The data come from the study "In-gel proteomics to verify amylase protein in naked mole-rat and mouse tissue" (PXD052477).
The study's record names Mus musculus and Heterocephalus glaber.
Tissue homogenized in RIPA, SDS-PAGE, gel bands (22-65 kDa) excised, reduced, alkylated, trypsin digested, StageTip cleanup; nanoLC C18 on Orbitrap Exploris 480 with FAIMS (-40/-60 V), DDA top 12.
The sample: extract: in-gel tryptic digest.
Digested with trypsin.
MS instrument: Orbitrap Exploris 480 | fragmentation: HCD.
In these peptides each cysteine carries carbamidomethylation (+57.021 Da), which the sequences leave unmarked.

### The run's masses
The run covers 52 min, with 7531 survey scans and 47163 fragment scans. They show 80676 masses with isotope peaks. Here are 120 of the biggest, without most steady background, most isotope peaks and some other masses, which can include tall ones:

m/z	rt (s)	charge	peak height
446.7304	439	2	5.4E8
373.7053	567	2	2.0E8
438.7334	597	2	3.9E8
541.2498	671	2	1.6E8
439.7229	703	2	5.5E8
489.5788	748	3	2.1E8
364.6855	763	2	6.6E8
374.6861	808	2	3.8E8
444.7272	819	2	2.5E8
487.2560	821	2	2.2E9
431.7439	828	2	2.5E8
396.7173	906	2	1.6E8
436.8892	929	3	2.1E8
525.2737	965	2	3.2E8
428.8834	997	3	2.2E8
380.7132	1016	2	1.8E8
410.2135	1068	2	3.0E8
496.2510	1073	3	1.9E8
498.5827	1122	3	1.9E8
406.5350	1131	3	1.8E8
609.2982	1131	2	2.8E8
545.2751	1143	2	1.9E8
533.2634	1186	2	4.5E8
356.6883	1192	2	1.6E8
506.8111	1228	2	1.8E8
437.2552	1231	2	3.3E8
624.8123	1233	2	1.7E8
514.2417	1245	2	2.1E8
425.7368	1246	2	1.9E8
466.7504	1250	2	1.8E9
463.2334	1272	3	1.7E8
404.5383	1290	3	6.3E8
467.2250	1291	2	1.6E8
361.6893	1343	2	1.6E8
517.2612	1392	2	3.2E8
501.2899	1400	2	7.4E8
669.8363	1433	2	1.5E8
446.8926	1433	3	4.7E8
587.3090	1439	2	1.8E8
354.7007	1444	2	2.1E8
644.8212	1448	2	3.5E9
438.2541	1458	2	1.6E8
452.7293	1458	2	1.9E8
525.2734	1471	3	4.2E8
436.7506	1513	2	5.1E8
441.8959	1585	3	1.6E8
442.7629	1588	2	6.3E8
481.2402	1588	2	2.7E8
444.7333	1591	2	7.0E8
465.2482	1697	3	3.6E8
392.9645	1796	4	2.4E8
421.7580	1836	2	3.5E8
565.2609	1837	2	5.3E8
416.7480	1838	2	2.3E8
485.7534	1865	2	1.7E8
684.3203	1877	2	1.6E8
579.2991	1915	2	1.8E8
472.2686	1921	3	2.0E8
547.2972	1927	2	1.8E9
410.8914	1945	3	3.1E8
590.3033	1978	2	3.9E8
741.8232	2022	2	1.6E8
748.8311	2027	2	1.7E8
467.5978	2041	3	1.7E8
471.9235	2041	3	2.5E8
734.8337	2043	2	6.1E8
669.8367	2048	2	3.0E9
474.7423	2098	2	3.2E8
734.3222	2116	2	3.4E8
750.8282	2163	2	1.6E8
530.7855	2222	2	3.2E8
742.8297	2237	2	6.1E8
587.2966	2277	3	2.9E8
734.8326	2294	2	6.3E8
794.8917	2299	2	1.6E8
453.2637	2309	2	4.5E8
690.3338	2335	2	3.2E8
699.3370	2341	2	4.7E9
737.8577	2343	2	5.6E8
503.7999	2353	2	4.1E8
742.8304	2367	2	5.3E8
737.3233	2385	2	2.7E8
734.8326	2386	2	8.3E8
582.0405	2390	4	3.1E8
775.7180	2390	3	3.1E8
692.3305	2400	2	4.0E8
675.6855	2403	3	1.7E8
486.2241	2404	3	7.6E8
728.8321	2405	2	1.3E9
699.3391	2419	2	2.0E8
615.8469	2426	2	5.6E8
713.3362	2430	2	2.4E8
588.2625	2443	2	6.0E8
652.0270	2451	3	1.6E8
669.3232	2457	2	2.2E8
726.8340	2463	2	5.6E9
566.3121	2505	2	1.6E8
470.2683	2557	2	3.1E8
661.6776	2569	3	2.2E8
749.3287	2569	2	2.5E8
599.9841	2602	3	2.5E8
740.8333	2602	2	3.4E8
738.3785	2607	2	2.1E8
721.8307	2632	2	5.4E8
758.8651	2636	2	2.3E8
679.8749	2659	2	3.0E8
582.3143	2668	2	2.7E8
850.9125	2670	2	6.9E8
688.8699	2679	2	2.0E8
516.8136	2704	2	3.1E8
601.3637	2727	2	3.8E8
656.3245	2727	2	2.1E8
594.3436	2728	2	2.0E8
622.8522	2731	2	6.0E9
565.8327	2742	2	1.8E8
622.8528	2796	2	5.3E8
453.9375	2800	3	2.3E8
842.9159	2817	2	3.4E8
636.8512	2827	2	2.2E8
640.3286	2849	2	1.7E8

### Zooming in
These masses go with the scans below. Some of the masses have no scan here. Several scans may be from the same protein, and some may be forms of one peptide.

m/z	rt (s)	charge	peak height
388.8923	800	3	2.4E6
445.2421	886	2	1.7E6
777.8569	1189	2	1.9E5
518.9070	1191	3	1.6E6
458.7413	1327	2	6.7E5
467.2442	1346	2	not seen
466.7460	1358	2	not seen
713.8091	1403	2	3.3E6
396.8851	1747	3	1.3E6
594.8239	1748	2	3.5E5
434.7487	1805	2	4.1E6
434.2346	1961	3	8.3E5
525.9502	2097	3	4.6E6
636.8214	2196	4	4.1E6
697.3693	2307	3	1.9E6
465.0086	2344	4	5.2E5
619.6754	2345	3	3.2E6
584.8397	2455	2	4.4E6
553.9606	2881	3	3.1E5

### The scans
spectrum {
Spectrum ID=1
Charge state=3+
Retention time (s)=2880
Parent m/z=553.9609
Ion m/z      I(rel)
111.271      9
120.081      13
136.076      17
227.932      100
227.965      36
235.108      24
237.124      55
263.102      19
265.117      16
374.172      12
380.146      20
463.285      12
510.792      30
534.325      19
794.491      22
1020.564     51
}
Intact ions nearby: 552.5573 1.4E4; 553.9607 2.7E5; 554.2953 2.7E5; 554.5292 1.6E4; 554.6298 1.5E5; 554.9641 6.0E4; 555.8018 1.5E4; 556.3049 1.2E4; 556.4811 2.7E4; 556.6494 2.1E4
Interpreted peaks:
120.08	imm. F
136.08	imm. Y
235.11	internal DF-CO
237.12	a2+
263.10	internal DF
265.12	b2+
374.17	internal PEF
380.15	b3+
463.29	y4+
510.79	y9++
534.33	y5+
794.49	y7+
1020.56	y9+
Likeliest peptide: TYDFLPEFLASTKK, probability 0.90

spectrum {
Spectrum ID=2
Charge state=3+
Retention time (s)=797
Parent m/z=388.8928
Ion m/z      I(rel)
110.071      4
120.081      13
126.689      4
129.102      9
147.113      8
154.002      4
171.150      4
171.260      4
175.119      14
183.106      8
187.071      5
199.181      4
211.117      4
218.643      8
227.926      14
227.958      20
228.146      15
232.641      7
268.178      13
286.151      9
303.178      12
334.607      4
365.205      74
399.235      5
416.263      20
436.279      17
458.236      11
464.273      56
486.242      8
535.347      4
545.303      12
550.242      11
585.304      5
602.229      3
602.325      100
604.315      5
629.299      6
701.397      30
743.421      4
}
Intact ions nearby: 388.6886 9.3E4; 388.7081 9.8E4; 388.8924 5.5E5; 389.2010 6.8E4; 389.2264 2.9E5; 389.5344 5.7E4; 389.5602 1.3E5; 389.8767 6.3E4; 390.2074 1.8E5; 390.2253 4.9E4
Interpreted peaks:
110.07	imm. H
175.12	y1+
183.11	b3++
187.07	internal GE
211.12	b2-NH3+
228.15	b2+
232.64	b4++
286.15	y2-NH3+
303.18	y2+
365.21	b3+
399.24	y3-NH3+
416.26	y3+
436.28	a4+
464.27	b4+
545.30	y4+
585.30	y5-NH3+
602.33	y5+
701.40	y6+
Likeliest peptide: ARHVVGEIQR, probability 0.99

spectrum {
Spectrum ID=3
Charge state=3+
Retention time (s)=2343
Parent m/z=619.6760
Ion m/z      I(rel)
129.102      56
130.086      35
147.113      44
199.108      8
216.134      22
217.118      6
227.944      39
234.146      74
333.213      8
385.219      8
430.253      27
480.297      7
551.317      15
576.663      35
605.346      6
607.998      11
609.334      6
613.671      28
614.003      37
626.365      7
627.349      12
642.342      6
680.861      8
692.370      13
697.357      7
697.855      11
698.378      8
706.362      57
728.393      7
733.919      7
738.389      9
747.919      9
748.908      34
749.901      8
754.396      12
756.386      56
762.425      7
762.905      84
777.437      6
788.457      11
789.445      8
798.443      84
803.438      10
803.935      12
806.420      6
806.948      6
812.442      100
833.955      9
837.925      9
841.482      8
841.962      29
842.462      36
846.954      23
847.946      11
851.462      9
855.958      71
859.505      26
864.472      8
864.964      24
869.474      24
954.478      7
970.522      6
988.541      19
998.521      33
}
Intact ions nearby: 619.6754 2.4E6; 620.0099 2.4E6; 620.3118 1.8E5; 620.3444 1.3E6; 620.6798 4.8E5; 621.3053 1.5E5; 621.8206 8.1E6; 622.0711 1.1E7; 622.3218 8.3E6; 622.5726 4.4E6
Interpreted peaks:
129.10	y1-H2O+
130.09	y1-NH3+
147.11	y1+
216.13	y2-H2O+
217.12	y2-NH3+
234.15	y2+
333.21	y3+
385.22	b3+
430.25	y8++
480.30	b4-H2O+
551.32	y10++
576.66	y15+++
609.33	b5-H2O+
613.67	p-H2O+++
614.00	p-NH3+++
627.35	b5+
697.36	b12-H2O++
697.86	b12-NH3++
706.36	b12++
728.39	y13-NH3++
738.39	b6-H2O+
754.40	b13-NH3++
756.39	b6+
762.91	b13++
788.46	y7+
803.44	b14-H2O++
803.94	b14-NH3++
812.44	b14++
841.48	y8-H2O+
842.46	y8-NH3+
846.95	b15-H2O++
851.46	b7-H2O+
855.96	b15++
859.51	y8+
869.47	b7+
970.52	y9-H2O+
988.54	y9+
998.52	b8+
Likeliest peptide: EVRLEELEAGRELVSK, probability 0.99

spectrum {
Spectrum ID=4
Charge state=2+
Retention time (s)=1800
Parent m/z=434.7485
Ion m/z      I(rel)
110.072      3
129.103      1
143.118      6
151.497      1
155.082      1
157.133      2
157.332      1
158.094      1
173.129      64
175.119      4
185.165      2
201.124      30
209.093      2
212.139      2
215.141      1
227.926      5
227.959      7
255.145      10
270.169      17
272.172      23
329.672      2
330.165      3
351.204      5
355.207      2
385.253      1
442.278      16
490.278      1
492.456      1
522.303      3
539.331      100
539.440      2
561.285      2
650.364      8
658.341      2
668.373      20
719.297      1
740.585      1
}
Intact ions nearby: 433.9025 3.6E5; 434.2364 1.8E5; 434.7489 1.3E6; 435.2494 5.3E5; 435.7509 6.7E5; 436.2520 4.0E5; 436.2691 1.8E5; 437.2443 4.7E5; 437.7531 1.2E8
Interpreted peaks:
155.08	internal PG
158.09	y1-NH3+
173.13	a2+
175.12	y1+
201.12	b2+
255.15	y2-NH3+
270.17	y5++
272.17	y2+
330.17	b3+
385.25	y3+
442.28	y4+
522.30	y5-NH3+
539.33	y5+
650.36	y6-H2O+
668.37	y6+
Likeliest peptide: SLEPGIPR, probability 0.99

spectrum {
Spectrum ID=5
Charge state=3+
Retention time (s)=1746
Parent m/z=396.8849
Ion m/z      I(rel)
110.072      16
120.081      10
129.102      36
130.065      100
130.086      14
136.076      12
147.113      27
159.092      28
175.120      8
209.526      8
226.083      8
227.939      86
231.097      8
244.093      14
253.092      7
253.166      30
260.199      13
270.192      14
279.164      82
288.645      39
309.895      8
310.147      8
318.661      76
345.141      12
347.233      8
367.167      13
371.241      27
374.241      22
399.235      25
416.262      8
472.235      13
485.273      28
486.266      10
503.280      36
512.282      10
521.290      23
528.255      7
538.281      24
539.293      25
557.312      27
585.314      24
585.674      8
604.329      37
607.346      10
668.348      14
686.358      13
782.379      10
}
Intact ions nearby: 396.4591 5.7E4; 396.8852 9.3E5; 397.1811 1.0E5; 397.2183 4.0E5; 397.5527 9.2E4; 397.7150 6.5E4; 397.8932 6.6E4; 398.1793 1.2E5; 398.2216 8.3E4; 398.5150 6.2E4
Interpreted peaks:
129.10	y1-H2O+
130.09	y1-NH3+
147.11	y1+
159.09	imm. W
253.17	b2-NH3+
260.20	y2+
270.19	b2+
345.14	internal TEN
371.24	a3+
374.24	y3+
399.24	b3+
485.27	y4-H2O+
503.28	y4+
538.28	y8++
585.31	b4+
604.33	y5+
668.35	b5-H2O+
686.36	b5+
Likeliest peptide: LREWTENLK, probability 0.99

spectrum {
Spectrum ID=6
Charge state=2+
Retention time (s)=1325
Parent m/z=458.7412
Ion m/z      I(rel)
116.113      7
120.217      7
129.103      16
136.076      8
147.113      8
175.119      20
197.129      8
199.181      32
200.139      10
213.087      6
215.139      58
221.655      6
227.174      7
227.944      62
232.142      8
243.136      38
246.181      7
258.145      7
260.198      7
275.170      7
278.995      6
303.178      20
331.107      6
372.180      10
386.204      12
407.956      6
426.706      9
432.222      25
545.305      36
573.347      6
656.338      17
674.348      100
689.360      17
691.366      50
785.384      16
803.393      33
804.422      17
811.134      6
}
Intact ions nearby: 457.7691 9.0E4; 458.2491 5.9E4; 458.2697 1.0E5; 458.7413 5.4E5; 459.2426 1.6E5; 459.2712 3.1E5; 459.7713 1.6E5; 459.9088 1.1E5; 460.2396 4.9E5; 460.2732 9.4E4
Interpreted peaks:
175.12	y1+
215.14	a2+
232.14	y2+
243.14	b2+
303.18	y3+
372.18	b3+
432.22	y4+
545.31	y5+
656.34	y6-H2O+
674.35	y6+
785.38	y7-H2O+
803.39	y7+
Likeliest peptide: LEELEAGR, probability 0.99

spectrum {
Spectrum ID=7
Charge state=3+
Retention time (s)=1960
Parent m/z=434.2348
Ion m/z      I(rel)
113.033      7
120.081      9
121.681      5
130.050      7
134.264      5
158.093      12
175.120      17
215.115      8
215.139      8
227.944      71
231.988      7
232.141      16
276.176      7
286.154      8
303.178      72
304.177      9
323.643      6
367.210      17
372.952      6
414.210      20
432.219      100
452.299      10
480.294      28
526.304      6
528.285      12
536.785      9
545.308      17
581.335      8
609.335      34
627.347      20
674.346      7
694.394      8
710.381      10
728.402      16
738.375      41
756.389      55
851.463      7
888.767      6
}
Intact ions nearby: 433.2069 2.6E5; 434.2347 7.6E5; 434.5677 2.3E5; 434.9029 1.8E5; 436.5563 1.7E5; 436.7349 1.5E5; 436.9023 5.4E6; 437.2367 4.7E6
Compared with scan 6, this peptide measures about 384.21 Da heavier. Shared peaks include that scan's y1+, y2+, y3+, y4+, y5+ and y6+. Shifted by that mass: scan 6's b2+ to 627.35 (b5+ here), b3+ to 756.39 (b6+ here).
Interpreted peaks:
158.09	y1-NH3+
175.12	y1+
215.12	y2-NH3+
232.14	y2+
286.15	y3-NH3+
303.18	y3+
367.21	b3-H2O+
414.21	y4-H2O+
432.22	y4+
480.29	b4-H2O+
536.79	y9++
545.31	y5+
609.34	b5-H2O+
627.35	b5+
674.35	y6+
738.38	b6-H2O+
756.39	b6+
851.46	b7-H2O+
Likeliest peptide: EVRLEELEAGR, probability 0.99

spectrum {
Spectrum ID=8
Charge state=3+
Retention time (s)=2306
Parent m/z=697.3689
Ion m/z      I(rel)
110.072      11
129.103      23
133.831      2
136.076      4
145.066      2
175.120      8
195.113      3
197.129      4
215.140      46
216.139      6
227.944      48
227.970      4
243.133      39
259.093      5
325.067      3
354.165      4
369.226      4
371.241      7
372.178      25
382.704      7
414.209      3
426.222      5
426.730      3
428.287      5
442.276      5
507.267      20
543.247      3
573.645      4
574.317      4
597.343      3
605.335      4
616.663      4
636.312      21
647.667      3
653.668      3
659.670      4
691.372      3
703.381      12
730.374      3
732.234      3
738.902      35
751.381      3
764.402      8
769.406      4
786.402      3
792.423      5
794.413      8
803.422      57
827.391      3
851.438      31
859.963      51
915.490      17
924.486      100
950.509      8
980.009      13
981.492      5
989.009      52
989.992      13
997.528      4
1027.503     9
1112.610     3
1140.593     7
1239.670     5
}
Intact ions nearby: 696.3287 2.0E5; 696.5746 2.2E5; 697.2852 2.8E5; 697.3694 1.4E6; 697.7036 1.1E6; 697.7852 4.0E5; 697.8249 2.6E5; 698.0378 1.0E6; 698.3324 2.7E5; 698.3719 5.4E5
Against scan 6, the neutral mass is about 1173.62 Da heavier. Recurring here: that scan's b2+, b3+ and y1+.
Interpreted peaks:
175.12	y1+
215.14	a2+
243.13	b2+
259.09	internal EE
354.17	b3-H2O+
372.18	b3+
382.70	y6++
414.21	internal EAGR
426.22	y7++
428.29	internal LVSK
507.27	y4+
573.65	y15+++
616.66	y16+++
636.31	y5+
659.67	y17+++
691.37	p-H2O+++
703.38	y12++
738.90	y13++
764.40	y6+
792.42	b14++
794.41	y14-H2O++
803.42	y14++
851.44	y7+
859.96	y15++
915.49	y16-H2O++
924.49	y16++
950.51	y8+
980.01	y17-H2O++
989.01	y17++
1027.50	b9+
1140.59	b10+
1239.67	b11+
Likeliest peptide: LEELEAGRELVSKEGFQR, probability 0.99

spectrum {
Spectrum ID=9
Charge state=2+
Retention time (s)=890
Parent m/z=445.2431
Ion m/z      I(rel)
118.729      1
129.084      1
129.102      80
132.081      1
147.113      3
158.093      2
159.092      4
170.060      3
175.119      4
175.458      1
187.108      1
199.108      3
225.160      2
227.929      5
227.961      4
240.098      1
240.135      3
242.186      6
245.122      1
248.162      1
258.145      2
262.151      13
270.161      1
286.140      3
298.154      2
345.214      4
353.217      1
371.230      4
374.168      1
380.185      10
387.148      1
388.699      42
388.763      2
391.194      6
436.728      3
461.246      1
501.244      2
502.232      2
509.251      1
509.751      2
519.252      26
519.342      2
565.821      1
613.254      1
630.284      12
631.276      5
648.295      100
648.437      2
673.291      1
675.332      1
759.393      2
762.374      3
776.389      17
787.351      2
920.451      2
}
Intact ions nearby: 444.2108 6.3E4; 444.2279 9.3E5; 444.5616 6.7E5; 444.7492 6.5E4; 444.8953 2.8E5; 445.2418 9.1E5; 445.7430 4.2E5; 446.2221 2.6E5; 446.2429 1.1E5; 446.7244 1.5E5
Interpreted peaks:
158.09	y1-NH3+
175.12	y1+
225.16	b2-NH3+
242.19	b2+
245.12	y2-NH3+
262.15	y2+
353.22	b3-H2O+
371.23	b3+
436.73	p-NH3++
501.24	y4-H2O+
519.25	y4+
630.28	y5-H2O+
648.30	y5+
Likeliest peptide: KLEEQSR, probability 0.55; alternatively LKETNER, probability 0.15; alternatively KLEQESR, probability 0.10; alternatively LKEEQSR, probability 0.05

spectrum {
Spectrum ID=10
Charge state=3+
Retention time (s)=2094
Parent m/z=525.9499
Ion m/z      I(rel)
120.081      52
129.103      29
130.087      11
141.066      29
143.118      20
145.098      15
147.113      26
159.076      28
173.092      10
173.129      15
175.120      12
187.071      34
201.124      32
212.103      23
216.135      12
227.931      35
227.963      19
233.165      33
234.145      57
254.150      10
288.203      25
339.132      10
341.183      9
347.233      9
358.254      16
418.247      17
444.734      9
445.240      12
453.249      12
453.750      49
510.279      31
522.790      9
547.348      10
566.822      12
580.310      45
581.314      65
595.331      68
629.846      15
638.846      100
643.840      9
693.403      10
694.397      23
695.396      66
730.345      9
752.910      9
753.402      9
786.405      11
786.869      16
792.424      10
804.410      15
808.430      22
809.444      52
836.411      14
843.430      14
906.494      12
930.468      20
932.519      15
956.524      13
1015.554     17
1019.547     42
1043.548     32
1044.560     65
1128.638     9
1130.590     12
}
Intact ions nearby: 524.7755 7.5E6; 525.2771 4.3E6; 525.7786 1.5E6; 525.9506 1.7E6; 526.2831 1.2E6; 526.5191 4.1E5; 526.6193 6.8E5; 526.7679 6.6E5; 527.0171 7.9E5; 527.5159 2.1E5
Interpreted peaks:
129.10	y1-H2O+
130.09	y1-NH3+
147.11	y1+
159.08	a2+
187.07	b2+
216.14	y2-H2O+
234.15	y2+
347.23	y3+
510.28	y10++
547.35	y5+
566.82	y11++
595.33	y12++
629.85	y13-H2O++
638.85	y13++
695.40	y14++
752.91	y15++
932.52	y9+
1019.55	y10+
Likeliest peptide: ADLSGISGGRDLSISK, probability 0.99

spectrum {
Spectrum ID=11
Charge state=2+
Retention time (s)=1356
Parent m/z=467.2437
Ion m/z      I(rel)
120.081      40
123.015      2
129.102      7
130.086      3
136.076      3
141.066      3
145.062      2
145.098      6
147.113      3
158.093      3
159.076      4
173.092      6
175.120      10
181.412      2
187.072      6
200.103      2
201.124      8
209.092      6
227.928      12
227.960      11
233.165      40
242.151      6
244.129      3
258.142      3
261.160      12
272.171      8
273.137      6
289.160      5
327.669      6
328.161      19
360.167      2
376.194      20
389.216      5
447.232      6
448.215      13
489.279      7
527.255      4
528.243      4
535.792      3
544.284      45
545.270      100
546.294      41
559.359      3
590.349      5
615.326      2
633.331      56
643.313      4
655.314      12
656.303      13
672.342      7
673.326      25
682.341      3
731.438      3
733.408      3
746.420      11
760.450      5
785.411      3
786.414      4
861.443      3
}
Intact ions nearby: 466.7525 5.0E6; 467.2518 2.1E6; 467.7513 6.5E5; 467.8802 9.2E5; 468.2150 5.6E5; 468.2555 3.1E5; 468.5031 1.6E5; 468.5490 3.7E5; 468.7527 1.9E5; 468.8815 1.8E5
Interpreted peaks:
158.09	y1-NH3+
159.08	a2+
175.12	y1+
187.07	b2+
258.14	internal LSG
289.16	y3+
376.19	y4+
489.28	y5+
546.29	y6+
615.33	y7-H2O+
633.33	y7+
746.42	y8+
861.44	y9+
Likeliest peptide: ADLSGISGGR picked at isotope +1, probability 0.90

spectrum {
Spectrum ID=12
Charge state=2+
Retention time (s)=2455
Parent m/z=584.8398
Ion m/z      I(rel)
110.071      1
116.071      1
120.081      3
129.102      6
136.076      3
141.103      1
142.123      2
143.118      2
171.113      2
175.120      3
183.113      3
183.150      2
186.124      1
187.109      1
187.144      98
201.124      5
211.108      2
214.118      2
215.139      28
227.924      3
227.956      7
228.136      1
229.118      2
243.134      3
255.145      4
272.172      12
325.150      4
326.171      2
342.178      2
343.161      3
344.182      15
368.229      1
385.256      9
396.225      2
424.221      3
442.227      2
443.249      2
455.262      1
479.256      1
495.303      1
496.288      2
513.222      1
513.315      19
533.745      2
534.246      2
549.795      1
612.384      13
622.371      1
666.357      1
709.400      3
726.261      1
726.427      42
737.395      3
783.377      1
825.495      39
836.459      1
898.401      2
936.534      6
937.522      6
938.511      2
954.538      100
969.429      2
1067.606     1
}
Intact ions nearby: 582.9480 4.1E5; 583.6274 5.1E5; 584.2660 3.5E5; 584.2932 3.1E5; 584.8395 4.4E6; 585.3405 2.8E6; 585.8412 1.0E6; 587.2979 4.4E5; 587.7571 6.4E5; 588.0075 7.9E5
Interpreted peaks:
175.12	y1+
186.12	internal VN-CO
187.14	a2+
201.12	internal EV-CO
211.11	internal EV-H2O
214.12	internal VN
215.14	b2+
228.14	internal VQ
229.12	internal EV
243.13	internal IE
255.15	y2-NH3+
272.17	y2+
325.15	internal EVN-H2O
326.17	b3-H2O+
342.18	internal NVQ
343.16	internal EVN
344.18	b3+
368.23	y3-NH3+
385.26	y3+
442.23	internal EVNV
443.25	b4+
455.26	internal NVQL
495.30	y4-H2O+
496.29	y4-NH3+
513.32	y4+
612.38	y5+
709.40	y6-NH3+
726.43	y6+
825.50	y7+
936.53	y8-H2O+
954.54	y8+
Likeliest peptide: TIEVNVQLPR, probability 0.99

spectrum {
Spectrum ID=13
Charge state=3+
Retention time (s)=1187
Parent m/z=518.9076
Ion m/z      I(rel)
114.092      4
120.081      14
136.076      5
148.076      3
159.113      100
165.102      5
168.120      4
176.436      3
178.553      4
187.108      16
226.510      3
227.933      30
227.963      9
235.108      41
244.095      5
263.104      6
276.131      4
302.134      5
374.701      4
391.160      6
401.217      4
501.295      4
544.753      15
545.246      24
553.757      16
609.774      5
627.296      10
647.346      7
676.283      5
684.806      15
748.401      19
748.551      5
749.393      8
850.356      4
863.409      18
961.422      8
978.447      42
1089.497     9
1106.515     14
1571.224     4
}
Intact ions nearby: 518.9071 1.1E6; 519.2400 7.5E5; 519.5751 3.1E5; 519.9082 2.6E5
Interpreted peaks:
120.08	imm. F
159.11	a2+
187.11	b2+
235.11	internal DF-CO
244.10	internal QD
263.10	internal DF
302.13	b3+
374.70	y6++
391.16	internal DFQ
544.75	y9-H2O++
545.25	y9-NH3++
553.76	y9++
627.30	y10++
647.35	y5+
676.28	y11-NH3++
684.81	y11++
748.40	y6+
961.42	y8-NH3+
978.45	y8+
1106.52	y9+
Likeliest peptide: SVDFQDDTENTRK, probability 0.99

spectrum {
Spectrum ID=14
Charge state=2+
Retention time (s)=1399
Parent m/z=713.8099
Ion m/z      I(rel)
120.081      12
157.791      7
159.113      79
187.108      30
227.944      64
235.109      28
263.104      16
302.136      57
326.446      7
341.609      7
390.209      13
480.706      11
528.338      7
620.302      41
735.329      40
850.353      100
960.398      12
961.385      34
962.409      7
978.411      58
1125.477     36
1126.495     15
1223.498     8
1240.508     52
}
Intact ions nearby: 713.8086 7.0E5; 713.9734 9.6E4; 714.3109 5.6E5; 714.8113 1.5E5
Against scan 13, the neutral mass is about 128.10 Da lighter. Shared peaks include scan 13's b2+ and b3+. Moved by the same mass: scan 13's y6+ to 620.30 (y5+ here), y8+ to 850.35 (y7+ here), y9+ to 978.41 (y8+ here).
Interpreted peaks:
120.08	imm. F
159.11	a2+
187.11	b2+
235.11	internal DF-CO
263.10	internal DF
302.14	b3+
390.21	y3+
480.71	y8-H2O++
620.30	y5+
735.33	y6+
850.35	y7+
960.40	y8-H2O+
961.39	y8-NH3+
978.41	y8+
1125.48	y9+
1223.50	y10-NH3+
1240.51	y10+
Likeliest peptide: SVDFQDDTENTR, probability 0.99

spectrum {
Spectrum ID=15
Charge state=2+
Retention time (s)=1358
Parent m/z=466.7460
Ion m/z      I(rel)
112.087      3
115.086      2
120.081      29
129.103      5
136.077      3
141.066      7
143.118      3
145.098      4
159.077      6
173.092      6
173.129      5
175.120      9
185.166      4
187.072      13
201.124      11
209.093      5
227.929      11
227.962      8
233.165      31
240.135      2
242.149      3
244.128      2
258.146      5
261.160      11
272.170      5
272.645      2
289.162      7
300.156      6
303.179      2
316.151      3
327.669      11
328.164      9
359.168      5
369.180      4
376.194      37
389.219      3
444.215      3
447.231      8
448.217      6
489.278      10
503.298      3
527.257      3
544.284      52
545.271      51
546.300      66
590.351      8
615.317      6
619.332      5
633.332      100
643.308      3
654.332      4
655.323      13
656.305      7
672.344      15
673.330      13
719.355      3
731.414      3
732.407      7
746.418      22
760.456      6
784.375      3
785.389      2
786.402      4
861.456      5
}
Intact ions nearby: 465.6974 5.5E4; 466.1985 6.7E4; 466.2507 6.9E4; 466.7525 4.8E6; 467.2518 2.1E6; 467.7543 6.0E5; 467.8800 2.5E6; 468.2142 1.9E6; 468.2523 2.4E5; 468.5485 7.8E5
Against scan 10, the neutral mass is about 643.35 Da lighter. Recurring here: scan 10's b2+. Shifted by that mass: scan 10's y9+ to 289.16 (y3+ here), y10+ to 376.19 (y4+ here).
Interpreted peaks:
112.09	imm. R-NH3
159.08	a2+
173.13	internal LS-CO
175.12	y1+
187.07	b2+
201.12	internal LS
240.14	internal LSG-H2O
258.15	internal LSG
289.16	y3+
300.16	b3+
316.15	internal DLS
359.17	y4-NH3+
369.18	b4-H2O+
376.19	y4+
444.22	b5+
489.28	y5+
546.30	y6+
615.32	y7-H2O+
633.33	y7+
746.42	y8+
Likeliest peptide: ADLSGISGGR, probability 0.99
Another precursor seems to contribute: FLQPGSQR/2 at m/z 466.75, with b2+ 261.16, y2+ 303.18, b3+ 389.22, y4+ 447.23, y5+ 544.28, y6+ 672.34

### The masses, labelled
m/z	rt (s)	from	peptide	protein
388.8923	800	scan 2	ARHVVGEIQR	Galactokinase (G5BNA5)
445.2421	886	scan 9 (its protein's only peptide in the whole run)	KLEEQSR (uncertain)	Rasef, if the peptide is right (rests on one peptide)
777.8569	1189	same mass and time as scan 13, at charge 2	SVDFQDDTENTRK	SERPINB1
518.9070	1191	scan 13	SVDFQDDTENTRK	SERPINB1
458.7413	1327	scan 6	LEELEAGR	Galactokinase (G5BNA5)
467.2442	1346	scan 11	ADLSGISGGR picked at isotope +1	SERPINB1
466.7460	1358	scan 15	ADLSGISGGR	SERPINB1
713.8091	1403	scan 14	SVDFQDDTENTR	SERPINB1
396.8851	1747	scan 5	LREWTENLK	SERPINB1
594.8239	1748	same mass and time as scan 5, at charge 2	LREWTENLK	SERPINB1
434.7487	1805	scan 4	SLEPGIPR	Galactokinase (G5BNA5)
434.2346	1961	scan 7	EVRLEELEAGR	Galactokinase (G5BNA5)
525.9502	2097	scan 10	ADLSGISGGRDLSISK	SERPINB1
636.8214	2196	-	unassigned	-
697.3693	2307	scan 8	LEELEAGRELVSKEGFQR	Galactokinase (G5BNA5)
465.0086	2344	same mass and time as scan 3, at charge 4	EVRLEELEAGRELVSK	Galactokinase (G5BNA5)
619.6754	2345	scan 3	EVRLEELEAGRELVSK	Galactokinase (G5BNA5)
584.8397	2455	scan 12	TIEVNVQLPR	SERPINB1
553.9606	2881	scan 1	TYDFLPEFLASTKK	SERPINB1

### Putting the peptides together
- Scans 1, 5, 10, 11, 12, 13, 14 and 15: 7 peptides of Leukocyte elastase inhibitor (SERPINB1, G5BKF2, Heterocephalus glaber). These scans cover residues 97-110, 118-130, 255-273 and 300-315 of its 377 residues.
- Scans 2, 3, 4, 6, 7 and 8: 6 peptides of Galactokinase (GW7_04459, G5BNA5, Heterocephalus glaber). These scans cover residues 180-187 and 339-369 of its 474 residues.